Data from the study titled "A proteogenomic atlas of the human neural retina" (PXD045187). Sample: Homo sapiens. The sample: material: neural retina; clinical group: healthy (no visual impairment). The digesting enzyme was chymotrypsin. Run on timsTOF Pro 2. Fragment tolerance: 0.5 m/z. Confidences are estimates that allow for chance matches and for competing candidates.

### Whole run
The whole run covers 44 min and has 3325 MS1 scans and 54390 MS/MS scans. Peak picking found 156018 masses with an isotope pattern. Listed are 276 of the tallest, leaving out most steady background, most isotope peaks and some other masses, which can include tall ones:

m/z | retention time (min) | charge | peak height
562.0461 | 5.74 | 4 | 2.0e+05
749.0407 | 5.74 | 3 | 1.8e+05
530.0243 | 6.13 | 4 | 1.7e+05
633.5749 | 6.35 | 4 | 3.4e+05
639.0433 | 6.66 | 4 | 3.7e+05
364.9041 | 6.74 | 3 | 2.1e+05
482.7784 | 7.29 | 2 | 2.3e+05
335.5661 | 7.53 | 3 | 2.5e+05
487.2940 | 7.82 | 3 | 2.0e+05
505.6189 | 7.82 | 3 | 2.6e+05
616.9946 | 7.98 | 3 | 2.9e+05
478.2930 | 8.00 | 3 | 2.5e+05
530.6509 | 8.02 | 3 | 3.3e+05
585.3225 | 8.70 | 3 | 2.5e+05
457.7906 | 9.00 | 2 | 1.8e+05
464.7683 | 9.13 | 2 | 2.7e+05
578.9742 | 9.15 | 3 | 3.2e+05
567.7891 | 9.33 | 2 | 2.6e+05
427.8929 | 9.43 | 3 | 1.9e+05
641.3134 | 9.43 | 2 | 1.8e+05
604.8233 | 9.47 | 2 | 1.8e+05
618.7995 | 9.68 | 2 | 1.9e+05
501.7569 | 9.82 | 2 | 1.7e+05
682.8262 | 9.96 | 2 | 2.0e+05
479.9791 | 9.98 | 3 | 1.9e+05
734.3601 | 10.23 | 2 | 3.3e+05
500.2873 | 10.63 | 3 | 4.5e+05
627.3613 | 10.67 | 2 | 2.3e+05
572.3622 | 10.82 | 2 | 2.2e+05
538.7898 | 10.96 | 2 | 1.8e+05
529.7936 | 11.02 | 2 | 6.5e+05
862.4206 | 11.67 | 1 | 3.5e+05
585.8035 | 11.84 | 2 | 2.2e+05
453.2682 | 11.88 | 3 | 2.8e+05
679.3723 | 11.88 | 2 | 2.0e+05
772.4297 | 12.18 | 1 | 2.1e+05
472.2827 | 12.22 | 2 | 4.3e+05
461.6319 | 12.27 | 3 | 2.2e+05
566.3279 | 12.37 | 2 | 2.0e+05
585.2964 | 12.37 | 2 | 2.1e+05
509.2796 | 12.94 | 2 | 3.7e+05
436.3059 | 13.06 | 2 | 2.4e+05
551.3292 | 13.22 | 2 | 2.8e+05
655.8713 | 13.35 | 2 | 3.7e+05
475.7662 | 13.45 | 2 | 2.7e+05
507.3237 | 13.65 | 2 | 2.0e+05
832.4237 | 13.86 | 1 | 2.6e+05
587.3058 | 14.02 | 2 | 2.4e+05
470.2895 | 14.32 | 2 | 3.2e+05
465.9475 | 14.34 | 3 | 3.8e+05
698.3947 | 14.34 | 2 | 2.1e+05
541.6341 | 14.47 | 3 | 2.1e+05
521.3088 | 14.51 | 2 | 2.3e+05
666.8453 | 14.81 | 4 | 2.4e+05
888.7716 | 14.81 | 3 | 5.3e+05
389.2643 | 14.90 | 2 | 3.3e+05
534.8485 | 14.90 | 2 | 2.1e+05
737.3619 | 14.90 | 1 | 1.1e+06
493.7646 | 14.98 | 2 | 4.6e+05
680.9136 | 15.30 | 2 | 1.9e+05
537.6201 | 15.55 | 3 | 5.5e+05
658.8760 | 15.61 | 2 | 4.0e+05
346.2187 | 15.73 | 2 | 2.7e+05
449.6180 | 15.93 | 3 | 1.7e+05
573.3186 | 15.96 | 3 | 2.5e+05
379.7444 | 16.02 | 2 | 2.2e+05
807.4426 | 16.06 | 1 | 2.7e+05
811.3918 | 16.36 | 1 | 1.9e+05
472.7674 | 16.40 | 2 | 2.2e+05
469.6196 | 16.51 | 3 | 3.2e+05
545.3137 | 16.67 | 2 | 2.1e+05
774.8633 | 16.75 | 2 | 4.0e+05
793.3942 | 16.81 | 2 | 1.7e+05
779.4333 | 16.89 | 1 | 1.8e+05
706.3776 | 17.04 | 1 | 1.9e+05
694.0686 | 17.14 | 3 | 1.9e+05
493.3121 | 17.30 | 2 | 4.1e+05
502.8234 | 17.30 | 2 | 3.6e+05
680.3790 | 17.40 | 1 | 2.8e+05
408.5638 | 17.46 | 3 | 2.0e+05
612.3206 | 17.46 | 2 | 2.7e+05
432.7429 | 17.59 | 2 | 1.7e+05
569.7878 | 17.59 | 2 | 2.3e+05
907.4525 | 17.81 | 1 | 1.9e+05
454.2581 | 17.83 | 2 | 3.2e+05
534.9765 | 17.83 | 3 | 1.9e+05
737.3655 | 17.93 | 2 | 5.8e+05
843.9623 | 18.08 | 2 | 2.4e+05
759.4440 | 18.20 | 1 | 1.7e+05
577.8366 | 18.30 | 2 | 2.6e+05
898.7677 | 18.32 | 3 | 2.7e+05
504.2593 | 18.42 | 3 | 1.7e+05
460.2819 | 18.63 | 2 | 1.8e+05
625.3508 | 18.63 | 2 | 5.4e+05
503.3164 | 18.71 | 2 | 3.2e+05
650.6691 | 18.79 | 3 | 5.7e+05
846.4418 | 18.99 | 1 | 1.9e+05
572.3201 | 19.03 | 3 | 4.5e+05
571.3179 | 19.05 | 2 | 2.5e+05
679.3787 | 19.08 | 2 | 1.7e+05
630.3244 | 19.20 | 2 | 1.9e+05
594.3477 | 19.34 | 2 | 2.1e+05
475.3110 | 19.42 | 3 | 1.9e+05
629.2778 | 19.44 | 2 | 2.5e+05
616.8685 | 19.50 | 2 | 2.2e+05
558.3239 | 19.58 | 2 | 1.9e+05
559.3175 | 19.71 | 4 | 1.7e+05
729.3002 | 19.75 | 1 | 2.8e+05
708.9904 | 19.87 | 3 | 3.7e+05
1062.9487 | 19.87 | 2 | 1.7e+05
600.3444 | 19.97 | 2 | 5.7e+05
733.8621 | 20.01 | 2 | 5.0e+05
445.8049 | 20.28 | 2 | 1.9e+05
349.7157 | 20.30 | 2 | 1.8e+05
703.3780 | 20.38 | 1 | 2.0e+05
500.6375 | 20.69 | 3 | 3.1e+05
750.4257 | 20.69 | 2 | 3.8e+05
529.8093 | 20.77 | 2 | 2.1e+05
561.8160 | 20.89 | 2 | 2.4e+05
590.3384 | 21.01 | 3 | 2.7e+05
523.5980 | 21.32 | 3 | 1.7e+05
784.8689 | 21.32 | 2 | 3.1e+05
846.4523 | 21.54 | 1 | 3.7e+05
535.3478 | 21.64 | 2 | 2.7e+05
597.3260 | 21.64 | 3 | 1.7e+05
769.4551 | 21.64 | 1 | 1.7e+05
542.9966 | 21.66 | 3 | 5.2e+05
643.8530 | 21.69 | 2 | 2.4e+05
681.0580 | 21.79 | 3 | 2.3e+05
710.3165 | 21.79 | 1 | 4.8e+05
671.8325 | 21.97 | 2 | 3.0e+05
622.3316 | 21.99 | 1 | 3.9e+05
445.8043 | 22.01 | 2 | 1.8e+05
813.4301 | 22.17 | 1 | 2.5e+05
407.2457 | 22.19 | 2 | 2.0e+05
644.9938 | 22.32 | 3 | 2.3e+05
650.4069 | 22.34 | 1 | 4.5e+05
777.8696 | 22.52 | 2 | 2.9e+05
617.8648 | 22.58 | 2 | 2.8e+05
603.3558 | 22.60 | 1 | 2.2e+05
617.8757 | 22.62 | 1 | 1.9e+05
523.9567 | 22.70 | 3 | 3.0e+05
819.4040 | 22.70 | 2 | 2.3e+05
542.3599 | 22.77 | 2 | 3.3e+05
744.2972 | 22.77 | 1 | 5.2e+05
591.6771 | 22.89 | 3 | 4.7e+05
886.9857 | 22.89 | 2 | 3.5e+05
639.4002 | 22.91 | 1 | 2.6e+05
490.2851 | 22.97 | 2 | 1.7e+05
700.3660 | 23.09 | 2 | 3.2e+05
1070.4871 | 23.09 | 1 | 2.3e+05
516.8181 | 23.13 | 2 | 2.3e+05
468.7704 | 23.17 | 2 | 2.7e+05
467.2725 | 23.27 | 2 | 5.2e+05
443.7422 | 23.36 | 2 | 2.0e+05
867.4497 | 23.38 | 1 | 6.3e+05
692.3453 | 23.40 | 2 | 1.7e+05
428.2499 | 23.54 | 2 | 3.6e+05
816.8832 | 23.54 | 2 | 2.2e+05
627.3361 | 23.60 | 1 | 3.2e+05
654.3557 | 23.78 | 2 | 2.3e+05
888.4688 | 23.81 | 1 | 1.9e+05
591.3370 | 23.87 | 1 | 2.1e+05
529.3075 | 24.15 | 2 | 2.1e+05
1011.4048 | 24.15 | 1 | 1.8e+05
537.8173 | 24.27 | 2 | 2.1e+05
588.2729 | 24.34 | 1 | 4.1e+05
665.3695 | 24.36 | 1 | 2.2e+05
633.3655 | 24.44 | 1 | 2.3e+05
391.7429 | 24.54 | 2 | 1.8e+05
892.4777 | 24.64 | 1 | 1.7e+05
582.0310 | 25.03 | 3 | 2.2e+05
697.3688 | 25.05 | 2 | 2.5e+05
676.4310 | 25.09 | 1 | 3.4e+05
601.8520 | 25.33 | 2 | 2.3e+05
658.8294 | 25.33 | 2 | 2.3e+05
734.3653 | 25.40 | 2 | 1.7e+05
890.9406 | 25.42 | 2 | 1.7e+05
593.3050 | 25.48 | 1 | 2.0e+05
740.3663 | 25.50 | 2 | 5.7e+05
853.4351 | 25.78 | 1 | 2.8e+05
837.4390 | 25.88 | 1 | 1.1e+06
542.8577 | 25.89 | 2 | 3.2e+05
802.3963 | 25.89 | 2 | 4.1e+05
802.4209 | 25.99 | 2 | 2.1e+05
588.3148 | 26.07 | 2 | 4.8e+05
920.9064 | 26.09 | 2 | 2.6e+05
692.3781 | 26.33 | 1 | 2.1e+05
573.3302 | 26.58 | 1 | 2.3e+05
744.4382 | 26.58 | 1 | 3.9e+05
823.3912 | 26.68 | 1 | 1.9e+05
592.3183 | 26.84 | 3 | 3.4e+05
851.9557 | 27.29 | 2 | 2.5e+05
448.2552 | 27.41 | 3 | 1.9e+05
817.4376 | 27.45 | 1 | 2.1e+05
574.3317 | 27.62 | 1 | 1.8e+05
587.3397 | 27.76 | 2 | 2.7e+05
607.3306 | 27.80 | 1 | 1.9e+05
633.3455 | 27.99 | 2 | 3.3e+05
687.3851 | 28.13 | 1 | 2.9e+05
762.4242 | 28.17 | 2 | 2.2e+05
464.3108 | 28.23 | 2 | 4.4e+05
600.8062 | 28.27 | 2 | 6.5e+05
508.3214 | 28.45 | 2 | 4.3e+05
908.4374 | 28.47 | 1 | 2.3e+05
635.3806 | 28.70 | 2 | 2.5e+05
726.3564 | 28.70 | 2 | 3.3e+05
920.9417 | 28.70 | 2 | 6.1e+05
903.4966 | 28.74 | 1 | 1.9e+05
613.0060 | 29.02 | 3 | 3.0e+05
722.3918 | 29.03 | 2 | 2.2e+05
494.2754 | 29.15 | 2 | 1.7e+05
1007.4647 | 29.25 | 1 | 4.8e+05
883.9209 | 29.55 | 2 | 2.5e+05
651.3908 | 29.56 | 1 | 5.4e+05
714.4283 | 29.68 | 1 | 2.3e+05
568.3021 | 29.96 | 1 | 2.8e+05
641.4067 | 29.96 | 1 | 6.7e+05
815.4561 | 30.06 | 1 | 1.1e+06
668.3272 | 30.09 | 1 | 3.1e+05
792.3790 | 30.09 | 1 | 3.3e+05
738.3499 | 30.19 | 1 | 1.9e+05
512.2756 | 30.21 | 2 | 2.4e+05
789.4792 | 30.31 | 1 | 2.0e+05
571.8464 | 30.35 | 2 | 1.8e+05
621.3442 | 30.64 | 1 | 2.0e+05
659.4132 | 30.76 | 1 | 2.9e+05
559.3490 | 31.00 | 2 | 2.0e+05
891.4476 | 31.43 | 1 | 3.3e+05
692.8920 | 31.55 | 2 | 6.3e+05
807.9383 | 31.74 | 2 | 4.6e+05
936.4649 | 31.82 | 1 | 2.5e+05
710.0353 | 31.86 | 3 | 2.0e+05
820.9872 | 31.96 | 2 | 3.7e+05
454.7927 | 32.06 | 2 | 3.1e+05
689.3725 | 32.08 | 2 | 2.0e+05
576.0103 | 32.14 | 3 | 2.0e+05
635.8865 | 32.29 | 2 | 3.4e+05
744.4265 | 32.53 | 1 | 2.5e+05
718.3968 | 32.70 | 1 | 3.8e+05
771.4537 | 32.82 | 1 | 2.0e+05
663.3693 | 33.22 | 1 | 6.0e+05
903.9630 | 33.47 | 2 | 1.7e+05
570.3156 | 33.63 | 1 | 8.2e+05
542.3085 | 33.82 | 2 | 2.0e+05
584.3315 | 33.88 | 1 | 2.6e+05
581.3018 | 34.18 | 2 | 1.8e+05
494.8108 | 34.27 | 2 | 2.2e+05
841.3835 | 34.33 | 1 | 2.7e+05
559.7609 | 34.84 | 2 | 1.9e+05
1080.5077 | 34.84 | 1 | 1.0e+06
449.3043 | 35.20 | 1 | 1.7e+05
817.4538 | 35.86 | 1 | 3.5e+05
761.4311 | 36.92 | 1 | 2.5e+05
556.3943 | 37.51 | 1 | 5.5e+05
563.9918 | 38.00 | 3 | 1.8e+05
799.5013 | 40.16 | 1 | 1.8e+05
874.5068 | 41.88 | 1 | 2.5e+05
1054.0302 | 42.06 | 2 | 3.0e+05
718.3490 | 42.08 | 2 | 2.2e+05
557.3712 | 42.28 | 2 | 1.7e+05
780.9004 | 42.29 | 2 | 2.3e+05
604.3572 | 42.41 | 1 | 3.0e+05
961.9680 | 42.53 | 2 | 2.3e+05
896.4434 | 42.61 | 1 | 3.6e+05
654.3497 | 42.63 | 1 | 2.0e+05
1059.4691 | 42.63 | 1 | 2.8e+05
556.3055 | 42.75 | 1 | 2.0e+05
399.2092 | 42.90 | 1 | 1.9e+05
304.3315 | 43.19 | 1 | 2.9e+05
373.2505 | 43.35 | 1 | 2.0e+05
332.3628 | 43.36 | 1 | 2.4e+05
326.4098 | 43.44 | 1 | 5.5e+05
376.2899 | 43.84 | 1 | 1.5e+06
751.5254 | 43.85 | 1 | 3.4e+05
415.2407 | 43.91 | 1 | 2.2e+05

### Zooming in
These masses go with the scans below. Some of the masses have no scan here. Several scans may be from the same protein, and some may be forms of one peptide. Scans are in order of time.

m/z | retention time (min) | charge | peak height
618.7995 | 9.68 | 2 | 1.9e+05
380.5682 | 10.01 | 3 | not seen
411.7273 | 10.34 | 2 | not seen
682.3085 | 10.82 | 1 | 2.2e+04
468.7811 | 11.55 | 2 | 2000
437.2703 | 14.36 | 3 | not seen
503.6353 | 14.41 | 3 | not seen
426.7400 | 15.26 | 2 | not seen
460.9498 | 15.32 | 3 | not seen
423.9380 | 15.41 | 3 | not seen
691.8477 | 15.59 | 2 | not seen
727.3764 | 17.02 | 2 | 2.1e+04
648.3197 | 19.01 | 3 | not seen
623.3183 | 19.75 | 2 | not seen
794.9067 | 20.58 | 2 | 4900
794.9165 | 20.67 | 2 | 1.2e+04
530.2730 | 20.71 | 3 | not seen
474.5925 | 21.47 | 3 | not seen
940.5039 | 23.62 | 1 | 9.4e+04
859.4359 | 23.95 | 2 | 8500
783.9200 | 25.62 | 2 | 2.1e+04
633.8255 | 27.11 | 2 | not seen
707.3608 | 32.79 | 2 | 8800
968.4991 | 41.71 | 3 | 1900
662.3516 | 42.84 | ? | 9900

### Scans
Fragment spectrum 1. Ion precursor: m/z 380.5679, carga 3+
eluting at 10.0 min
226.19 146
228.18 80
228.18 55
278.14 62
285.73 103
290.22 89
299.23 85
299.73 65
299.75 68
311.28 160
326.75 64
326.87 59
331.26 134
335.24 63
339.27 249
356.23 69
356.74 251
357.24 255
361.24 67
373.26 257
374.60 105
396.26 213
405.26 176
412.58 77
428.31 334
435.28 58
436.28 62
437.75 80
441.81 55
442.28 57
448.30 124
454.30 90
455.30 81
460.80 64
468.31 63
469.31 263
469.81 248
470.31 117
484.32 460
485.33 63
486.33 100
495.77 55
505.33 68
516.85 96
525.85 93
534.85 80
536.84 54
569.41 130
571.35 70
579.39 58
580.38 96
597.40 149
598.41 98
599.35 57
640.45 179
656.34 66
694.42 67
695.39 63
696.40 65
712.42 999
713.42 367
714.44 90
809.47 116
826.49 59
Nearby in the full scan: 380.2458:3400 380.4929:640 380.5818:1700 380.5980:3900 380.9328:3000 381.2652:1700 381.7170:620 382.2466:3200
Annotation:
- 331.26: y(3)
- 428.31: y(4)
- 656.34: y(6)
- 534.85: y(9)++
- 228.18: b(2)
- 356.23: b(3)
- 484.32: b(4)
- 597.40: b(5)
- 299.23: b(5)++
- 712.42: b(6)
- 356.74: b(6)++
- 809.47: b(7)
- 405.26: b(7)++
- 469.31: b(8)++
- 579.39: b(5)-H2O
- 290.22: b(5)-H2O++
- 694.42: b(6)-H2O
- 396.26: b(7)-H2O++
- 516.85: b(9)-H2O++
- 525.85: b(9)++ or y(9)-H2O++
- 374.60: precursor-H2O+++
- 485.33: b(4) iso1
- 713.42: b(6) iso1
Potential peptides:
* ARQKLDPKIA	99%
Source protein: Triosephosphate isomerase (TPI1, P60174)

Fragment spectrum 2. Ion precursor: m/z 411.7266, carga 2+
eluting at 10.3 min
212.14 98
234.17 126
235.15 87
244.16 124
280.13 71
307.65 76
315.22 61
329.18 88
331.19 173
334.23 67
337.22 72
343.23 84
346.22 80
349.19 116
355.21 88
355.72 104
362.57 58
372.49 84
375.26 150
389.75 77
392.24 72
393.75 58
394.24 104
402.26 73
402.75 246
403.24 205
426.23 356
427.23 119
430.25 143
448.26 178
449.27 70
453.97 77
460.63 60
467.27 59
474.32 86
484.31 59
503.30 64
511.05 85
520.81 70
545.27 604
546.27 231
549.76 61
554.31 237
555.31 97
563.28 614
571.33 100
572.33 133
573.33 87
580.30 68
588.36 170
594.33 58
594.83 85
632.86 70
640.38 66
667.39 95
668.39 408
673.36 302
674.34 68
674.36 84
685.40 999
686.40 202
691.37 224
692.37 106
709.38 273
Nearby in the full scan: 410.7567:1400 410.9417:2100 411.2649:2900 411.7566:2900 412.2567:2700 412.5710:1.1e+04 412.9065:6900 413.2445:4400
Annotation:
- 375.26: y(3)
- 474.32: y(4)
- 588.36: y(5)
- 685.40: y(6)
- 343.23: y(6)++
- 235.15: b(2)
- 349.19: b(3)
- 448.26: b(4)
- 563.28: b(5)
- 691.37: b(6)
- 571.33: y(5)-NH3
- 667.39: y(6)-H2O
- 668.39: y(6)-NH3
- 331.19: b(3)-H2O
- 430.25: b(4)-H2O
- 545.27: b(5)-H2O
- 673.36: b(6)-H2O
- 402.75: precursor-H2O++
- 449.27: b(4) iso1
- 686.40: y(6) iso1
- 692.37: b(6) iso1
Potential peptides:
* HPNVDKL	99%
Source protein: Ubiquitin-conjugating enzyme E2 N (UBE2N, P61088) (or a close relative)

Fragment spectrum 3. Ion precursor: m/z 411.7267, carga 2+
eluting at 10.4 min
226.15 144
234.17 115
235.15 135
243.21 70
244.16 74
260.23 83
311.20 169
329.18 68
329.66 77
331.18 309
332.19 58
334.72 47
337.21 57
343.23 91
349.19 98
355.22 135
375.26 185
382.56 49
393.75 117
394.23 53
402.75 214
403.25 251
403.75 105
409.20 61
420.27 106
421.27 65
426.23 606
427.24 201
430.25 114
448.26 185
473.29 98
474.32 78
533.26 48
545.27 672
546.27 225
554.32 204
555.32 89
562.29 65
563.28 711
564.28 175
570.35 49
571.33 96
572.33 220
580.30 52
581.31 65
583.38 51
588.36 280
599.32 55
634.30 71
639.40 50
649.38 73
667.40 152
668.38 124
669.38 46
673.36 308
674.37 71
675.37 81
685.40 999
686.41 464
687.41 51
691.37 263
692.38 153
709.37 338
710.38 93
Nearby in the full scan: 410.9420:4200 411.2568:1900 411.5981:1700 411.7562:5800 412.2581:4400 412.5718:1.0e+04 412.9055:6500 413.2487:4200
Same precursor as scan 2 and at about the same time. The peaks in common include that scan's b(3), b(4), b(5), b(6), y(3), y(5), y(6) and y(6)++.
Annotation:
- 260.23: y(2)
- 375.26: y(3)
- 588.36: y(5)
- 685.40: y(6)
- 343.23: y(6)++
- 235.15: b(2)
- 349.19: b(3)
- 448.26: b(4)
- 563.28: b(5)
- 691.37: b(6)
- 243.21: y(2)-NH3
- 570.35: y(5)-H2O
- 571.33: y(5)-NH3
- 667.40: y(6)-H2O
- 331.18: b(3)-H2O
- 430.25: b(4)-H2O
- 545.27: b(5)-H2O
- 673.36: b(6)-H2O
- 420.27: a(4)
- 402.75: precursor-H2O++
- 564.28: b(5) iso1
- 686.41: y(6) iso1
- 692.38: b(6) iso1
Potential peptides:
* HPNVDKL	99%
Source protein: Ubiquitin-conjugating enzyme E2 N (UBE2N, P61088) (or a close relative)

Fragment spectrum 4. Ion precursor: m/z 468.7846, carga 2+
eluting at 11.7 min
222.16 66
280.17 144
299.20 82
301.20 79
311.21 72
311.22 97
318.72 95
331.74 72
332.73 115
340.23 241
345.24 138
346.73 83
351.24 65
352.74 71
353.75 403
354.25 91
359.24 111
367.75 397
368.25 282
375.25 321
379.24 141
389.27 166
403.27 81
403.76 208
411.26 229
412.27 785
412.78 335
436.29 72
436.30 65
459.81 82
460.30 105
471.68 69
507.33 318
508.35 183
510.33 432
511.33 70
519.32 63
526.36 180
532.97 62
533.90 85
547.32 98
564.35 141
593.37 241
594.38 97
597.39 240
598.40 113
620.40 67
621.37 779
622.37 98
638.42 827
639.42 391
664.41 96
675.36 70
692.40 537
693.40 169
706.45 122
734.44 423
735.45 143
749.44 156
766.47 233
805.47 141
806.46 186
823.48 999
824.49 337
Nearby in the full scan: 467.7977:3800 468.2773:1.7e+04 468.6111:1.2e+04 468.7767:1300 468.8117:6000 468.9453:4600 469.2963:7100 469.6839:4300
Annotation:
- 340.23: y(3)
- 411.26: y(4)
- 510.33: y(5)
- 638.42: y(6)
- 766.47: y(7)
- 823.48: y(8)
- 412.27: y(8)++
- 299.20: b(3)
- 526.36: b(5)
- 597.39: b(6)
- 734.44: b(7)
- 367.75: b(7)++
- 805.47: b(8)
- 620.40: y(6)-H2O
- 749.44: y(7)-NH3
- 806.46: y(8)-NH3
- 706.45: a(7)
- 459.81: precursor-H2O++
- 511.33: y(5) iso1
- 598.40: b(6) iso1
- 639.42: y(6) iso1
- 735.45: b(7) iso1
- 824.49: y(8) iso1
Potential peptides:
* IGQKVAHAL	99%
Source protein: Triosephosphate isomerase (TPI1, P60174)

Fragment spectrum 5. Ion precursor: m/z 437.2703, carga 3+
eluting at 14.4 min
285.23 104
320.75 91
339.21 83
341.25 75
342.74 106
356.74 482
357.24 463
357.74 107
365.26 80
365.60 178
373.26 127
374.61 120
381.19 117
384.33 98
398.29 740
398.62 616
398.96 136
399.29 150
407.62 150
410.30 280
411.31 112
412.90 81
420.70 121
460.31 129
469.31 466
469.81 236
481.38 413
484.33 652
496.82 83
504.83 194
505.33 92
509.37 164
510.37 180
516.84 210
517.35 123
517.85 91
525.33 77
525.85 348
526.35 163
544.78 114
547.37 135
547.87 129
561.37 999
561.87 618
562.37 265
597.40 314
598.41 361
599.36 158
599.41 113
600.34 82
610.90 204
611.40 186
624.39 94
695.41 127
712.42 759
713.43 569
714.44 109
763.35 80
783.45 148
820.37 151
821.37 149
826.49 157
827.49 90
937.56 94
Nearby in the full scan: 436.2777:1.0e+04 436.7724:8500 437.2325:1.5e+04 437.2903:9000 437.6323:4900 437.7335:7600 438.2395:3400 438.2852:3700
Relative to scan 1, this peptide measures about 170.11 Da heavier. Recurring here: that scan's b(4), b(5), b(6), b(6)++ and b(8)++. Moved by the same mass: scan 1's y(4) to 598.41 (y(6) here), y(6) to 826.49 (y(8) here).
Annotation:
- 373.26: y(4)
- 598.41: y(6)
- 826.49: y(8)
- 484.33: b(4)
- 597.40: b(5)
- 712.42: b(6)
- 356.74: b(6)++
- 937.56: b(8)
- 469.31: b(8)++
- 525.85: b(9)++
- 561.37: b(10)++
- 339.21: b(3)-NH3
- 610.90: b(11)++ or y(11)-H2O++
- 599.36: y(6) iso1
- 827.49: y(8) iso1
Potential peptides:
* ARQKLDPKIAVA	99%
Source protein: Triosephosphate isomerase (TPI1, P60174)

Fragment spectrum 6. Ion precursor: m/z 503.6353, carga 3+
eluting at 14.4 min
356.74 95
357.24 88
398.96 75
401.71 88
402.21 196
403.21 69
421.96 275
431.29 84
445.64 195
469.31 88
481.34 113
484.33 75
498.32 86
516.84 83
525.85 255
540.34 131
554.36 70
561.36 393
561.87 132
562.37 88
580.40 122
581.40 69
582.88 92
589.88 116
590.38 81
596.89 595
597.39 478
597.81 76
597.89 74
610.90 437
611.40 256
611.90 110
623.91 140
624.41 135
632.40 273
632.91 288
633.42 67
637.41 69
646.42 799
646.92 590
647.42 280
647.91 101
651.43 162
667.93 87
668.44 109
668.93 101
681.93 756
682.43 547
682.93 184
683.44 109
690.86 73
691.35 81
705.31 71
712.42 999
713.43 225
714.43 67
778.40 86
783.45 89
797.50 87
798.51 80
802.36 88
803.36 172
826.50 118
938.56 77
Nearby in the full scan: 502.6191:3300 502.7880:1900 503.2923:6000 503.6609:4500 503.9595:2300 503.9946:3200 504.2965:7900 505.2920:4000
Relative to scan 5, the neutral mass is about 199.09 Da heavier. Shared peaks include that scan's b(4), b(5), b(6), b(6)++, b(8)++, b(9)++ and b(10)++. Moved by the same mass: that scan's y(6) to 797.50 (y(8) here).
Annotation:
- 797.50: y(8)
- 484.33: b(4)
- 597.39: b(5)
- 712.42: b(6)
- 356.74: b(6)++
- 469.31: b(8)++
- 525.85: b(9)++
- 561.36: b(10)++
- 610.90: b(11)++
- 646.42: b(12)++
- 681.93: b(13)++
- 554.36: y(6)-H2O
- 580.40: b(5)-NH3
- 637.41: b(12)-H2O++
- 713.43: b(6) iso1
Potential peptides:
* ARQKLDPKIAVAAQ	99%
Source protein: Triosephosphate isomerase (TPI1, P60174)

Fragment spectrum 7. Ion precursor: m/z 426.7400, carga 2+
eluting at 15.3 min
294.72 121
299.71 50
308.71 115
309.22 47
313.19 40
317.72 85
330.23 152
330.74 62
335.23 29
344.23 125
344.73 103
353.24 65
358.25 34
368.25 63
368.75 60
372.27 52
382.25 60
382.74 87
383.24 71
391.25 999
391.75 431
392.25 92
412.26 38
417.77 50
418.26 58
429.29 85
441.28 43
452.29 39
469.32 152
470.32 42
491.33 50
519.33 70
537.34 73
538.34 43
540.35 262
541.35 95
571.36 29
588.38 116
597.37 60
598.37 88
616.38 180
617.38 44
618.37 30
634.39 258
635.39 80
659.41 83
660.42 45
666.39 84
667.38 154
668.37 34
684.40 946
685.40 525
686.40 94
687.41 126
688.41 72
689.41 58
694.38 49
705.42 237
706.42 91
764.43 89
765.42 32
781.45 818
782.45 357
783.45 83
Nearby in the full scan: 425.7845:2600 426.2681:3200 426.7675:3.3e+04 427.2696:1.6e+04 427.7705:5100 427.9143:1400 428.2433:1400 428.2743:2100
Annotation:
- 313.19: y(2)
- 441.28: y(3)
- 597.37: y(4)
- 684.40: y(5)
- 781.45: y(6)
- 391.25: y(6)++
- 412.26: b(4)
- 540.35: b(5)
- 687.41: b(6)
- 666.39: y(5)-H2O
- 667.38: y(5)-NH3
- 764.43: y(6)-NH3
- 541.35: b(5) iso1
- 668.37: y(5)-NH3 iso1
- 685.40: y(5) iso1
- 688.41: b(6) iso1
- 765.42: y(6)-NH3 iso1
- 782.45: y(6) iso1
Potential peptides:
* APSRKFF	99%
Source protein: Triosephosphate isomerase (TPI1, P60174)

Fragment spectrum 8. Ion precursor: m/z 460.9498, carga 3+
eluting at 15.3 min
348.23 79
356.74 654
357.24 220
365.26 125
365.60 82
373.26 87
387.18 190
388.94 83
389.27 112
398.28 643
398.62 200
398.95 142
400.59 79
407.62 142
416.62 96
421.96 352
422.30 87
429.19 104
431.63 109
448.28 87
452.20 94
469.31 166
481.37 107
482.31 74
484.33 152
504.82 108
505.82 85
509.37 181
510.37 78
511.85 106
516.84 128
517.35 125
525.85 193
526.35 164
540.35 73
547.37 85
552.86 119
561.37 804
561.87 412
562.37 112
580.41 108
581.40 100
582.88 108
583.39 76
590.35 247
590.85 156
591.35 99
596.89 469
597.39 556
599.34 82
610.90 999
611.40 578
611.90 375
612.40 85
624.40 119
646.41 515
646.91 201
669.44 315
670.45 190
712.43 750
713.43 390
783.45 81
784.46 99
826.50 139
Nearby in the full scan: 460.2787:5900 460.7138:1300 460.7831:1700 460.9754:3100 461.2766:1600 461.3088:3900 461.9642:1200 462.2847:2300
Against scan 5, the neutral mass is about 71.04 Da heavier. The peaks in common include scan 5's b(4), b(5), b(6), b(6)++, b(8)++, b(9)++ and b(10)++. Moved by the same mass: scan 5's y(6) to 669.44 (y(7) here).
Annotation:
- 669.44: y(7)
- 784.46: y(8)
- 484.33: b(4)
- 597.39: b(5)
- 712.43: b(6)
- 356.74: b(6)++
- 469.31: b(8)++
- 525.85: b(9)++
- 561.37: b(10)++
- 610.90: b(11)++
- 646.41: b(12)++
- 580.41: b(5)-NH3
- 713.43: b(6) iso1
Potential peptides:
* ARQKLDPKIAVAA	99%
Source protein: Triosephosphate isomerase (TPI1, P60174)

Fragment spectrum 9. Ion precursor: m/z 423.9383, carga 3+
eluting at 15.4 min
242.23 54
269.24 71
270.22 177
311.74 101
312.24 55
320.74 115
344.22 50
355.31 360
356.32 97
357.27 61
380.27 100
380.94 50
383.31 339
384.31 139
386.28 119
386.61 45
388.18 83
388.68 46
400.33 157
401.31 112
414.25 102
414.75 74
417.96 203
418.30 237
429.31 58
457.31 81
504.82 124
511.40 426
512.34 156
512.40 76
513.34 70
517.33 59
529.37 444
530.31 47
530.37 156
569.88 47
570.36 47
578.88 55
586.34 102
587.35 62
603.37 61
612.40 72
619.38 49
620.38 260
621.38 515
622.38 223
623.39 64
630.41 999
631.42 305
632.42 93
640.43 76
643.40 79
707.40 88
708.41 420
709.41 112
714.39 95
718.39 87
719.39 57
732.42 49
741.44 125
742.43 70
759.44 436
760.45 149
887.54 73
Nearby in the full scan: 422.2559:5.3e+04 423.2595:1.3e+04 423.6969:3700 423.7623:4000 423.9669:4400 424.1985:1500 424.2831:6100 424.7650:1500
Annotation:
- 401.31: y(3)
- 529.37: y(4)
- 630.41: y(5)
- 759.44: y(6)
- 380.27: y(6)++
- 887.54: y(7)
- 270.22: b(2)
- 383.31: b(3)
- 511.40: b(4)
- 640.43: b(5)
- 320.74: b(5)++
- 741.44: b(6)
- 569.88: b(9)++
- 311.74: b(5)-H2O++
- 242.23: a(2)
- 355.31: a(3)
- 418.30: precursor-H2O+++
- 530.31: y(4) iso1
- 631.42: y(5) iso1
- 760.45: y(6) iso1
Potential peptides:
* RIIKETQRLL	99%
Source protein: Ubiquitin-conjugating enzyme E2 N (UBE2N, P61088) (or a close relative)

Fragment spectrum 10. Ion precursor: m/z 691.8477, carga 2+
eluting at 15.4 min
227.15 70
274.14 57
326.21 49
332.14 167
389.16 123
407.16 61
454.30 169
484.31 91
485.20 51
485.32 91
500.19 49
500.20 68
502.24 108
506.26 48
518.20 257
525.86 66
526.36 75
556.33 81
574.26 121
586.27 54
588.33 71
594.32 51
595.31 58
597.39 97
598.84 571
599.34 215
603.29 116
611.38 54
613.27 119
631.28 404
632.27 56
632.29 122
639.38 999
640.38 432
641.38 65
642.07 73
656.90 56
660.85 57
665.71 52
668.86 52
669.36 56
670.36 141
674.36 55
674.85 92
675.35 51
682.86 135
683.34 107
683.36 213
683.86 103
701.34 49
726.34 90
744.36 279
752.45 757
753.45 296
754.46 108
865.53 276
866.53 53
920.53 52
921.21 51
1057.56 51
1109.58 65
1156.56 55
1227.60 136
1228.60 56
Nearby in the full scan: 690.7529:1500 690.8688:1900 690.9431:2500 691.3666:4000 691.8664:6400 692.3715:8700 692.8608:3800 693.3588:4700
Annotation:
- 227.15: y(2)
- 326.21: y(3)
- 454.30: y(4)
- 639.38: y(6)
- 752.45: y(7)
- 865.53: y(8)
- 1109.58: y(10)
- 598.84: y(11)++
- 274.14: b(3)
- 389.16: b(4)
- 518.20: b(5)
- 631.28: b(6)
- 744.36: b(7)
- 1057.56: b(10)
- 1156.56: b(11)
- 1227.60: b(12)
- 500.20: b(5)-H2O
- 613.27: b(6)-H2O
- 726.34: b(7)-H2O
- 603.29: a(6)
- 682.86: precursor-H2O++
- 632.27: b(6) iso1
- 640.38: y(6) iso1
- 753.45: y(7) iso1
- 866.53: y(8) iso1
- 1228.60: b(12) iso1
Potential peptides:
* GESDELIGQKVAH	99%
Source protein: Triosephosphate isomerase (TPI1, P60174)

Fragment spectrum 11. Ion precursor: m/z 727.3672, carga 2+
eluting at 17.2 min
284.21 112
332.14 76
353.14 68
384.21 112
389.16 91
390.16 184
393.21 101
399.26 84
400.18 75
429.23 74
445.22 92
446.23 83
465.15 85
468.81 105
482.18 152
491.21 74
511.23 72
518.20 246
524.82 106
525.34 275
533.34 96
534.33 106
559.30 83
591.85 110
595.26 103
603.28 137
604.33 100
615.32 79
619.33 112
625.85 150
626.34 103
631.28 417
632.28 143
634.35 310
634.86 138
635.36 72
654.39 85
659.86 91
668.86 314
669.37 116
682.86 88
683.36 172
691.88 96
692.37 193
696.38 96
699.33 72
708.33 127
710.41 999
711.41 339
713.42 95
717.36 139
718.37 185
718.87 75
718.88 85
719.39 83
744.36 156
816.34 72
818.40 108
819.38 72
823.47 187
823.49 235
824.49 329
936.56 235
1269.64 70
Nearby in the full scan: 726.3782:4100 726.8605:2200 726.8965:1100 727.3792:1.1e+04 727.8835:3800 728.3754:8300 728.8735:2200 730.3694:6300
Against scan 10, this peptide measures about 71.04 Da heavier. Shared peaks include scan 10's b(4), b(5), b(6) and b(7). Moved by the same mass, divided by the ion's charge: scan 10's y(4) to 525.34 (y(5) here), y(6) to 710.41 (y(7) here), y(7) to 823.49 (y(8) here), y(8) to 936.56 (y(9) here), y(11)++ to 634.35 (y(12)++ here).
Annotation:
- 525.34: y(5)
- 710.41: y(7)
- 823.49: y(8)
- 936.56: y(9)
- 468.81: y(9)++
- 533.34: y(10)++
- 634.35: y(12)++
- 699.33: y(13)++
- 389.16: b(4)
- 518.20: b(5)
- 631.28: b(6)
- 744.36: b(7)
- 682.86: b(13)++
- 603.28: a(6)
- 718.37: precursor-H2O++
- 632.28: b(6) iso1
- 711.41: y(7) iso1
Potential peptides:
* GESDELIGQKVAHA	99%
Source protein: Triosephosphate isomerase (TPI1, P60174)

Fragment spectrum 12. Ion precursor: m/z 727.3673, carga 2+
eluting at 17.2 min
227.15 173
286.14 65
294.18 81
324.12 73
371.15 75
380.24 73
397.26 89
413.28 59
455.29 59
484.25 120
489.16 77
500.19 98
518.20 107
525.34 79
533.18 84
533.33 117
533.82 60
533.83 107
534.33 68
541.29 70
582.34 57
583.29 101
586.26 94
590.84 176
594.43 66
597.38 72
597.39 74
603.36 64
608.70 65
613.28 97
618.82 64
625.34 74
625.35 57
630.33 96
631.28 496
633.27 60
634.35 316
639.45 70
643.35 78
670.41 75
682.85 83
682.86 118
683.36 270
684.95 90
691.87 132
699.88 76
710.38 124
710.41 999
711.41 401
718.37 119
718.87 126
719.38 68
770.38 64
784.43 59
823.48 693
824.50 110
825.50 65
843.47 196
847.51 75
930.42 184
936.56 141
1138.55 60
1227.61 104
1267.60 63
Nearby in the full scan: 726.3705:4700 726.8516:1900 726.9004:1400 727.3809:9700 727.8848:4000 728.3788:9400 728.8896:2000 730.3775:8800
Same precursor as scan 11 and at about the same time. The peaks in common include that scan's b(6), b(13)++, y(5), y(7), y(8), y(9), y(10)++ and y(12)++.
Annotation:
- 227.15: y(2)
- 397.26: y(4)
- 525.34: y(5)
- 710.41: y(7)
- 823.48: y(8)
- 936.56: y(9)
- 533.33: y(10)++
- 590.84: y(11)++
- 1267.60: y(12)
- 634.35: y(12)++
- 518.20: b(5)
- 631.28: b(6)
- 1227.61: b(12)
- 682.86: b(13)++
- 380.24: y(4)-NH3
- 625.34: y(12)-H2O++
- 371.15: b(4)-H2O
- 500.19: b(5)-H2O
- 613.28: b(6)-H2O
- 1138.55: b(11)-H2O
- 603.36: a(6)
- 718.37: precursor-H2O++
- 711.41: y(7) iso1
- 824.50: y(8) iso1
Potential peptides:
* GESDELIGQKVAHA	99%
Source protein: Triosephosphate isomerase (TPI1, P60174)

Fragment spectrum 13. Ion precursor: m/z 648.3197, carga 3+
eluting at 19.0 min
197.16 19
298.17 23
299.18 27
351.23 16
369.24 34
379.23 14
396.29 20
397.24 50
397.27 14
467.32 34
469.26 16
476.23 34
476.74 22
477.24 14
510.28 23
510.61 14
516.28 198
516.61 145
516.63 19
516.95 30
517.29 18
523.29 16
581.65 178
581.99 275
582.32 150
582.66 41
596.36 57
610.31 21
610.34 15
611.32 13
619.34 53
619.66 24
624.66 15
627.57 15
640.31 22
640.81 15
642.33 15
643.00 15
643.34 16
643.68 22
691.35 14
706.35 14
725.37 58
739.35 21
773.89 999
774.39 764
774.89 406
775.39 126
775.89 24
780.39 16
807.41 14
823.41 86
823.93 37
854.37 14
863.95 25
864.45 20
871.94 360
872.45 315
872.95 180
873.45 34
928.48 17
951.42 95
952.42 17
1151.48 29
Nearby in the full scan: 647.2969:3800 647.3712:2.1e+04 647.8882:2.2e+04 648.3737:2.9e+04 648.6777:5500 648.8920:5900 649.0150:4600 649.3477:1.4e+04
Annotation:
- 610.31: y(5)
- 739.35: y(6)
- 951.42: y(8)
- 1151.48: y(10)
- 640.31: y(11)++
- 725.37: y(13)++
- 773.89: y(14)++
- 516.28: y(14)+++
- 823.41: y(15)++
- 871.94: y(16)++
- 581.65: y(16)+++
- 298.17: b(3)
- 397.24: b(4)
- 369.24: a(4)
- 952.42: y(8) iso1
Potential peptides:
* AEPVPGIKAEPDESNARY	99%
Source protein: Ubiquitin-conjugating enzyme E2 N (UBE2N, P61088) (or a close relative)

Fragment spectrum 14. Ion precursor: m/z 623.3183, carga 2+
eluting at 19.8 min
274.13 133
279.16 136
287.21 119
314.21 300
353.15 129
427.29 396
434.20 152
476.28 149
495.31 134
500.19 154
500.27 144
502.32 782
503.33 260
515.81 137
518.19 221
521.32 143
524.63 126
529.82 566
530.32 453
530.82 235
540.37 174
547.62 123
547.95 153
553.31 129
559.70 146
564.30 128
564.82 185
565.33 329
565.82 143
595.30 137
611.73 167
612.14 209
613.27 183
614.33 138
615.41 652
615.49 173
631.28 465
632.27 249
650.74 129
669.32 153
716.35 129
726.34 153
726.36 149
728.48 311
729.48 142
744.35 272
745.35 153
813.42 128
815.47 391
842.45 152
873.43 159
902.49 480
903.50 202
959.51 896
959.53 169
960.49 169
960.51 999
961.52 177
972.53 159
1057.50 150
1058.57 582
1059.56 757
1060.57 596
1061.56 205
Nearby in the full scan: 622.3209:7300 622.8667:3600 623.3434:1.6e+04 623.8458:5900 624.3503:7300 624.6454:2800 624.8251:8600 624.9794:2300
Against scan 10, this peptide measures about 137.06 Da lighter. The peaks in common include scan 10's b(3), b(5), b(6), b(7) and b(10). Moved by the same mass, divided by the ion's charge: that scan's y(6) to 502.32 (y(5) here), y(7) to 615.41 (y(6) here), y(8) to 728.48 (y(7) here), y(10) to 972.53 (y(9) here), y(11)++ to 530.32 (y(10)++ here).
Annotation:
- 502.32: y(5)
- 615.41: y(6)
- 728.48: y(7)
- 972.53: y(9)
- 1059.56: y(10)
- 530.32: y(10)++
- 274.13: b(3)
- 518.19: b(5)
- 631.28: b(6)
- 744.35: b(7)
- 1057.50: b(10)
- 427.29: y(4)-H2O
- 500.19: b(5)-H2O
- 726.34: b(7)-H2O
- 503.33: y(5) iso1
- 632.27: b(6) iso1
- 729.48: y(7) iso1
- 745.35: b(7) iso1
- 1060.57: y(10) iso1
Potential peptides:
* GESDELIGQKVA	99%
Source protein: Triosephosphate isomerase (TPI1, P60174)

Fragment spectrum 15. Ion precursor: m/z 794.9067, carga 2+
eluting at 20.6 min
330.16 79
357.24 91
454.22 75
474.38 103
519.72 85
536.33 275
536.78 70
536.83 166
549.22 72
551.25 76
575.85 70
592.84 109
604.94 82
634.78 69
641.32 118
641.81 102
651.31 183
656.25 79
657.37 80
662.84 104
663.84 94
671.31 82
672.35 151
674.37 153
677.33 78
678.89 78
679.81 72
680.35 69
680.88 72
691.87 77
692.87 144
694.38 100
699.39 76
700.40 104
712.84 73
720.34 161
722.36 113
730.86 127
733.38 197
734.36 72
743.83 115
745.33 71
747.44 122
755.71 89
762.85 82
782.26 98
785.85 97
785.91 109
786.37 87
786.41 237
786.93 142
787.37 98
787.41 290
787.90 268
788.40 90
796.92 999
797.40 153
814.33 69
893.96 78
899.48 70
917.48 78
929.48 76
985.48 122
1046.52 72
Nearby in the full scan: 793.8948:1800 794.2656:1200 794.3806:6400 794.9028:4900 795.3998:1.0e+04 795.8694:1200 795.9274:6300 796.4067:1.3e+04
Annotation:
- 733.38: y(6)
- 917.48: y(8)
- 680.35: y(12)++
- 730.86: y(13)++
- 672.35: b(6)
- 985.48: b(9)
- 899.48: y(8)-H2O
- 785.91: precursor-H2O++
- 734.36: y(6) iso1
Potential peptides:
* KTNEAQAIETARAW	99%
Source protein: Ubiquitin-conjugating enzyme E2 N (UBE2N, P61088) (or a close relative)

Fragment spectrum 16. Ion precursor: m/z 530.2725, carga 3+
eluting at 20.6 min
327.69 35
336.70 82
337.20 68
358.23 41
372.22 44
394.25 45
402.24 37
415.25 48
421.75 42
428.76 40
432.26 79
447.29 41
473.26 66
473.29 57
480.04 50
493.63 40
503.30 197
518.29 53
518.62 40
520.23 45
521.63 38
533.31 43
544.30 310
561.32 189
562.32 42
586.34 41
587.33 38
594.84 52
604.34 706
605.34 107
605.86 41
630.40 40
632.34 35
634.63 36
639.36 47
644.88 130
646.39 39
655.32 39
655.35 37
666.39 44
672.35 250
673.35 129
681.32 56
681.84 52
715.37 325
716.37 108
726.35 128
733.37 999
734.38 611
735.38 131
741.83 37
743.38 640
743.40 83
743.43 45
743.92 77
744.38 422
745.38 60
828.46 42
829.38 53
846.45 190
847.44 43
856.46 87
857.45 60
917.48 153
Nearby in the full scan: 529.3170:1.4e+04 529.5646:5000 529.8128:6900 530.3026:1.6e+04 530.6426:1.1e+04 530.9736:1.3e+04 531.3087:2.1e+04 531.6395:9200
The same neutral mass as scan 15, at another charge and at about the same time. The peaks in common include scan 15's b(6), y(6) and y(8).
Annotation:
- 432.26: y(3)
- 503.30: y(4)
- 604.34: y(5)
- 733.37: y(6)
- 846.45: y(7)
- 917.48: y(8)
- 473.26: b(4)
- 544.30: b(5)
- 672.35: b(6)
- 336.70: b(6)++
- 743.38: b(7)
- 372.22: b(7)++
- 856.46: b(8)
- 428.76: b(8)++
- 586.34: y(5)-H2O
- 655.32: b(6)-NH3
- 726.35: b(7)-NH3
- 715.37: y(6)-H2O or a(7)
- 605.34: y(5) iso1
- 673.35: b(6) iso1
- 734.38: y(6) iso1
- 847.44: y(7) iso1
- 857.45: b(8) iso1
Potential peptides:
* KTNEAQAIETARAW	99%
Source protein: Ubiquitin-conjugating enzyme E2 N (UBE2N, P61088) (or a close relative)

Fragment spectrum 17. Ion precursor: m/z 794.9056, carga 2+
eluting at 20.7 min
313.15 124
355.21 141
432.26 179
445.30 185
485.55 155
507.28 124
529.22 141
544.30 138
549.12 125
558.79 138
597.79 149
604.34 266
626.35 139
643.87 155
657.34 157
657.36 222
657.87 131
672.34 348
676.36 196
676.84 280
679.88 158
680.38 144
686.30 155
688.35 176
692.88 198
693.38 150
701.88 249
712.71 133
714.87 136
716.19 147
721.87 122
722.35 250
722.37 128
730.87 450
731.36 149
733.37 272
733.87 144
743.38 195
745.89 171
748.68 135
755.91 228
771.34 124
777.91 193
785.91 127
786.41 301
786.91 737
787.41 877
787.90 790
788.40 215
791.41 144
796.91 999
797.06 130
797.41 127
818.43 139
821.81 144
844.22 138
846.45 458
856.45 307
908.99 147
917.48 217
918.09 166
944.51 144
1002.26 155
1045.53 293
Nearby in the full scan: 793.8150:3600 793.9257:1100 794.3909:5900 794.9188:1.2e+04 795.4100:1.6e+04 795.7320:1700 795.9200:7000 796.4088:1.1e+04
Same neutral mass as scan 16, at another charge and at about the same time. Recurring here: that scan's b(6), b(7), b(8), y(3), y(5), y(6), y(7) and y(8).
Annotation:
- 432.26: y(3)
- 604.34: y(5)
- 733.37: y(6)
- 846.45: y(7)
- 917.48: y(8)
- 1045.53: y(9)
- 558.79: y(10)++
- 680.38: y(12)++
- 730.87: y(13)++
- 544.30: b(5)
- 672.34: b(6)
- 743.38: b(7)
- 856.45: b(8)
- 445.30: a(4)
- 785.91: precursor-H2O++
Potential peptides:
* KTNEAQAIETARAW	99%
Source protein: Ubiquitin-conjugating enzyme E2 N (UBE2N, P61088) (or a close relative)

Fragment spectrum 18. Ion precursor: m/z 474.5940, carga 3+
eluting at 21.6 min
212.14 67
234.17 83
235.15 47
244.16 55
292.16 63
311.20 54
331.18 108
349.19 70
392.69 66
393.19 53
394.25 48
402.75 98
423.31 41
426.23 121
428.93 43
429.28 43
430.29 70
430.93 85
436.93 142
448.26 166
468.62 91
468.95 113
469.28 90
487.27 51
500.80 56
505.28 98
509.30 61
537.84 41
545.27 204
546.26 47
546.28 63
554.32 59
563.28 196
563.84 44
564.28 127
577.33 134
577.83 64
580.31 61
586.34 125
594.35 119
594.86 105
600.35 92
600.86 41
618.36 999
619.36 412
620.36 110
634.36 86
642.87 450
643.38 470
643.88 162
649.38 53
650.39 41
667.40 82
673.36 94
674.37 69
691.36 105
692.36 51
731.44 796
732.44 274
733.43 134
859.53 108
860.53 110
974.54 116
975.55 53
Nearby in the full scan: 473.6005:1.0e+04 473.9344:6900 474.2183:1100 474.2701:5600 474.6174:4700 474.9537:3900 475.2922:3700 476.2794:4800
Against scan 3, this peptide measures about 599.32 Da heavier. The peaks in common include that scan's b(3), b(4), b(5) and b(6). Shifted by that mass, divided by the ion's charge: that scan's y(2) to 859.53 (y(7) here), y(3) to 974.54 (y(8) here), y(6)++ to 642.87 (y(11)++ here).
Annotation:
- 292.16: y(2)
- 618.36: y(5)
- 731.44: y(6)
- 859.53: y(7)
- 974.54: y(8)
- 594.35: y(10)++
- 642.87: y(11)++
- 349.19: b(3)
- 448.26: b(4)
- 563.28: b(5)
- 691.36: b(6)
- 402.75: b(7)++
- 509.30: b(9)++
- 600.35: y(5)-H2O
- 331.18: b(3)-H2O
- 545.27: b(5)-H2O
- 673.36: b(6)-H2O
- 468.95: precursor-H2O+++
- 619.36: y(5) iso1
- 692.36: b(6) iso1
- 732.44: y(6) iso1
- 975.55: y(8) iso1
Potential peptides:
* HPNVDKLGRIC(cam)L	99%
Source protein: Ubiquitin-conjugating enzyme E2 N (UBE2N, P61088)

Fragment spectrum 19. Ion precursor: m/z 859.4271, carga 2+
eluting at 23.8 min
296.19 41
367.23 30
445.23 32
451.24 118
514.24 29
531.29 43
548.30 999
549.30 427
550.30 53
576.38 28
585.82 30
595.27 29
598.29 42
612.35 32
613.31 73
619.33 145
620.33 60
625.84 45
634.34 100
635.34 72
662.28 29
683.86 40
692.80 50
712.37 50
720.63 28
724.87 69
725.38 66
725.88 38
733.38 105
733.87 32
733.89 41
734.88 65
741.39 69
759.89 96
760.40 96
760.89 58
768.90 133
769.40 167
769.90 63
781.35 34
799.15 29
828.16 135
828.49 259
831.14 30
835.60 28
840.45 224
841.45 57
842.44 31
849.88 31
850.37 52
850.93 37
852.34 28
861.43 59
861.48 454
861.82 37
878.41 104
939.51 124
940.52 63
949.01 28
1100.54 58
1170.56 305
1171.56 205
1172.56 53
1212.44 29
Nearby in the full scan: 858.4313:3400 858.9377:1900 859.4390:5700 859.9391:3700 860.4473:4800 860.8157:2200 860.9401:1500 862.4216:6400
Annotation:
- 451.24: y(4)
- 548.30: y(5)
- 619.33: y(6)
- 878.41: y(8)
- 612.35: b(6)
- 741.39: b(7)
- 840.45: b(8)
- 939.51: b(9)
- 1170.56: b(11)
- 634.34: b(12)++
- 733.38: b(14)++
- 768.90: b(15)++
- 595.27: b(6)-NH3
- 759.89: b(15)-H2O++
- 549.30: y(5) iso1
- 620.33: y(6) iso1
- 841.45: b(8) iso1
- 940.52: b(9) iso1
- 1171.56: b(11) iso1
Potential peptides:
* KVPADTEVVC(cam)APPTAY	99%
Source protein: Triosephosphate isomerase (TPI1, P60174)

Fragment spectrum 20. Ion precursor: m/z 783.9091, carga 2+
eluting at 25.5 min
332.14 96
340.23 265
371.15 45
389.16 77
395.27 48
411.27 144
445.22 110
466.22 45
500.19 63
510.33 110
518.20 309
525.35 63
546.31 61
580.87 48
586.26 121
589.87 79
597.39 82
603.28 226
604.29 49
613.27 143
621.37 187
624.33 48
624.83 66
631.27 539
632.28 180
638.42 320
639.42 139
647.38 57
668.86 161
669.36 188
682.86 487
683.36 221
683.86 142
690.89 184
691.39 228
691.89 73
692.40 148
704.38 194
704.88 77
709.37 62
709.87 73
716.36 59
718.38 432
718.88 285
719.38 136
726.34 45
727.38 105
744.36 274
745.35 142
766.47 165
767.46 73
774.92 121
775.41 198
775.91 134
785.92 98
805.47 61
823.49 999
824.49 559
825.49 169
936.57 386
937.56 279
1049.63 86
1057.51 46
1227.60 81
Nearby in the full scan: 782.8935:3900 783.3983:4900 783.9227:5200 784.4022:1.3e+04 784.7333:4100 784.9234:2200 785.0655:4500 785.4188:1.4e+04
Relative to scan 12, this peptide measures about 113.08 Da heavier. Shared peaks include scan 12's b(5), b(6), b(12) and b(13)++. Moved by the same mass: that scan's y(2) to 340.23 (y(3) here), y(4) to 510.33 (y(5) here), y(5) to 638.42 (y(6) here), y(7) to 823.49 (y(8) here), y(8) to 936.57 (y(9) here).
Annotation:
- 340.23: y(3)
- 411.27: y(4)
- 510.33: y(5)
- 638.42: y(6)
- 766.47: y(7)
- 823.49: y(8)
- 936.57: y(9)
- 1049.63: y(10)
- 525.35: y(10)++
- 589.87: y(11)++
- 647.38: y(12)++
- 690.89: y(13)++
- 389.16: b(4)
- 518.20: b(5)
- 631.27: b(6)
- 744.36: b(7)
- 1057.51: b(10)
- 1227.60: b(12)
- 682.86: b(13)++
- 718.38: b(14)++
- 621.37: y(6)-NH3
- 805.47: y(8)-H2O
- 580.87: y(11)-H2O++
- 371.15: b(4)-H2O
- 500.19: b(5)-H2O
- 613.27: b(6)-H2O
- 726.34: b(7)-H2O
- 603.28: a(6)
- 716.36: a(7)
- 774.92: precursor-H2O++
- 632.28: b(6) iso1
- 639.42: y(6) iso1
- 745.35: b(7) iso1
- 767.46: y(7) iso1
- 824.49: y(8) iso1
- 937.56: y(9) iso1
Potential peptides:
* GESDELIGQKVAHAL	99%
Source protein: Triosephosphate isomerase (TPI1, P60174)

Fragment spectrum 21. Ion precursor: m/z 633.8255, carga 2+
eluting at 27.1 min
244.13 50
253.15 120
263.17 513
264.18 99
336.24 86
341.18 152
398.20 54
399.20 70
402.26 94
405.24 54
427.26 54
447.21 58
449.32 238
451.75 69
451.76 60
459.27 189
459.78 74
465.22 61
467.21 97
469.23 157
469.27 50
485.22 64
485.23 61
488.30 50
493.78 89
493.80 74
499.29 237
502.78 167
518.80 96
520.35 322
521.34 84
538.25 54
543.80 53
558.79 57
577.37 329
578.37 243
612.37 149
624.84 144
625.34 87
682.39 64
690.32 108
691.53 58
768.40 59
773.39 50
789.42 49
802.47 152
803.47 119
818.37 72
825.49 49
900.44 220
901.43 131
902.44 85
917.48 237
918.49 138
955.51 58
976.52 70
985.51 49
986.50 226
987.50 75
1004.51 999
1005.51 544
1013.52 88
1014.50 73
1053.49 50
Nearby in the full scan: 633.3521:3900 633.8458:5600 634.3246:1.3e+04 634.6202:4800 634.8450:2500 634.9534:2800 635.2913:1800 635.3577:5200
Annotation:
- 263.17: y(2)
- 465.22: y(4)
- 690.32: y(6)
- 818.37: y(8)
- 336.24: b(3)
- 449.32: b(4)
- 520.35: b(5)
- 577.37: b(6)
- 802.47: b(8)
- 917.48: b(9)
- 459.27: b(9)++
- 1004.51: b(10)
- 502.78: b(10)++
- 447.21: y(4)-H2O
- 1013.52: y(10)-NH3
- 900.44: b(9)-NH3
- 986.50: b(10)-H2O
- 976.52: a(10)
- 624.84: precursor-H2O++
- 521.34: b(5) iso1
- 901.43: b(9)-NH3 iso1
- 918.49: b(9) iso1
- 1005.51: b(10) iso1
Potential peptides:
* HVVIAGPQDSPF	99%
Source protein: Ubiquitin-conjugating enzyme E2 N (UBE2N, P61088)

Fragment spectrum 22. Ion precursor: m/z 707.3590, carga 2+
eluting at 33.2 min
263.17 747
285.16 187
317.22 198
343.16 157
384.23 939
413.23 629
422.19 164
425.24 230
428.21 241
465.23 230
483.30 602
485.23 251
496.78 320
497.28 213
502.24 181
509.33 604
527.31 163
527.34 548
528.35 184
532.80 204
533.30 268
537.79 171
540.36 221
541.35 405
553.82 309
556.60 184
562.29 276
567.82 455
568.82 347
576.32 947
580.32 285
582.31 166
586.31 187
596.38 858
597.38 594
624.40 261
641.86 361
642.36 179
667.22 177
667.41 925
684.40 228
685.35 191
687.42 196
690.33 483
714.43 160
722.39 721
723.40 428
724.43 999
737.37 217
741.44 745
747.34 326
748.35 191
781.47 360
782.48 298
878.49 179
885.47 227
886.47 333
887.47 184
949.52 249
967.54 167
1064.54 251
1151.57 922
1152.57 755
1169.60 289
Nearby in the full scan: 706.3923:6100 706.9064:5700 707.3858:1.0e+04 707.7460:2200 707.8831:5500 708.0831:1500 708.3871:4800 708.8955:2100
Compared with scan 21, this peptide measures about 147.07 Da heavier. Recurring here: scan 21's y(2) and y(6). Shifted by that mass: that scan's b(3) to 483.30 (b(4) here), b(4) to 596.38 (b(5) here), b(5) to 667.41 (b(6) here), b(6) to 724.43 (b(7) here), b(8) to 949.52 (b(9) here).
Annotation:
- 263.17: y(2)
- 690.33: y(6)
- 747.34: y(7)
- 285.16: b(2)
- 384.23: b(3)
- 483.30: b(4)
- 596.38: b(5)
- 667.41: b(6)
- 724.43: b(7)
- 949.52: b(9)
- 1064.54: b(10)
- 532.80: b(10)++
- 1151.57: b(11)
- 465.23: y(4) or b(4)-H2O
- 748.35: y(7) iso1
- 1152.57: b(11) iso1
Potential peptides:
* FHVVIAGPQDSPF	99%
Source protein: Ubiquitin-conjugating enzyme E2 N (UBE2N, P61088)

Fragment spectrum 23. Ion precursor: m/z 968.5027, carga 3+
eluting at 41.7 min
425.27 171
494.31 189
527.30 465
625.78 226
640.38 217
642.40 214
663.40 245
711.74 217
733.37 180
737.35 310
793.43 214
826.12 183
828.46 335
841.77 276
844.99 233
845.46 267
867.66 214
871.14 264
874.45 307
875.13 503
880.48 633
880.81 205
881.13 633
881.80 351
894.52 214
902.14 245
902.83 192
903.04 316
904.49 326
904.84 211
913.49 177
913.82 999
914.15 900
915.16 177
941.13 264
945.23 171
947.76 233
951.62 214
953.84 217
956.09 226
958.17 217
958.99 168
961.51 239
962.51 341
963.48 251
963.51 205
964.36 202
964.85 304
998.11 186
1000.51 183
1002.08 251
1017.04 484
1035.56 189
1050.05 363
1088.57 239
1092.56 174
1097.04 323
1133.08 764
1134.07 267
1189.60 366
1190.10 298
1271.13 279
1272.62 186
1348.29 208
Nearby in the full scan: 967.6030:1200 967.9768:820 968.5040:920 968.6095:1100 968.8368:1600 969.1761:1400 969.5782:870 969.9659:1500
Annotation:
- 1092.56: y(10)
- 867.66: y(15)++
- 1017.04: y(18)++
- 1097.04: y(19)++
- 1189.60: y(21)++
- 793.43: y(21)+++
- 845.46: y(23)+++
- 902.14: y(25)+++
- 527.30: b(6)
- 640.38: b(7)
- 828.46: b(16)++
- 1271.13: b(24)++
- 880.48: b(25)+++
- 913.82: b(26)+++
- 1133.08: y(20)++ or b(22)-H2O++
Potential peptides:
* AEGLGVIAC(cam)IGEKLDEREAGITEKVVF	90%
Source protein: Triosephosphate isomerase (TPI1, P60174)

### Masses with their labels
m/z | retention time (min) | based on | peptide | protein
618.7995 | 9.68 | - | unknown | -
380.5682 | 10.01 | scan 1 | ARQKLDPKIA | TPI1
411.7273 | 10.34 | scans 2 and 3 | HPNVDKL | UBE2N (or a close relative)
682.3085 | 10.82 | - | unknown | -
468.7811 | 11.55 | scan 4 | IGQKVAHAL | TPI1
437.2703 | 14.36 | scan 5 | ARQKLDPKIAVA | TPI1
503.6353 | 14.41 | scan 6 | ARQKLDPKIAVAAQ | TPI1
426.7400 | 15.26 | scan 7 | APSRKFF | TPI1
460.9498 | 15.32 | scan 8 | ARQKLDPKIAVAA | TPI1
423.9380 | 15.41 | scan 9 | RIIKETQRLL | UBE2N (or a close relative)
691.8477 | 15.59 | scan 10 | GESDELIGQKVAH | TPI1
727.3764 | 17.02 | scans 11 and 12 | GESDELIGQKVAHA | TPI1
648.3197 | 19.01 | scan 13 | AEPVPGIKAEPDESNARY | UBE2N (or a close relative)
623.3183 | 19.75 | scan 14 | GESDELIGQKVA | TPI1
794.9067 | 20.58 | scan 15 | KTNEAQAIETARAW | UBE2N (or a close relative)
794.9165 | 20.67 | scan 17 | KTNEAQAIETARAW | UBE2N (or a close relative)
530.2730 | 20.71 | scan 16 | KTNEAQAIETARAW | UBE2N (or a close relative)
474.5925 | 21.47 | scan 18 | HPNVDKLGRIC(cam)L | UBE2N
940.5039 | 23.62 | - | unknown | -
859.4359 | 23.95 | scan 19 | KVPADTEVVC(cam)APPTAY | TPI1
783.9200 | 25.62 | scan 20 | GESDELIGQKVAHAL | TPI1
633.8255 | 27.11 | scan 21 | HVVIAGPQDSPF | UBE2N
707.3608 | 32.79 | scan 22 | FHVVIAGPQDSPF | UBE2N
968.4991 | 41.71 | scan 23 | AEGLGVIAC(cam)IGEKLDEREAGITEKVVF | TPI1
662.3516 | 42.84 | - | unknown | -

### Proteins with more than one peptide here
- Scans 1, 4, 5, 6, 7, 8, 10, 11, 12, 14, 19, 20 and 23: 12 peptides of Triosephosphate isomerase (TPI1, P60174). These scans cover residues 2-8, 33-48, 52-65 and 104-145 of its 249 residues.
- Scans 2, 3, 9, 13, 15, 16, 17, 18, 21 and 22: 7 peptides of Ubiquitin-conjugating enzyme E2 N (UBE2N, P61088). These scans cover residues 7-47, 77-88 and 130-143 of its 152 residues. 4 of the peptides could also come from a close relative.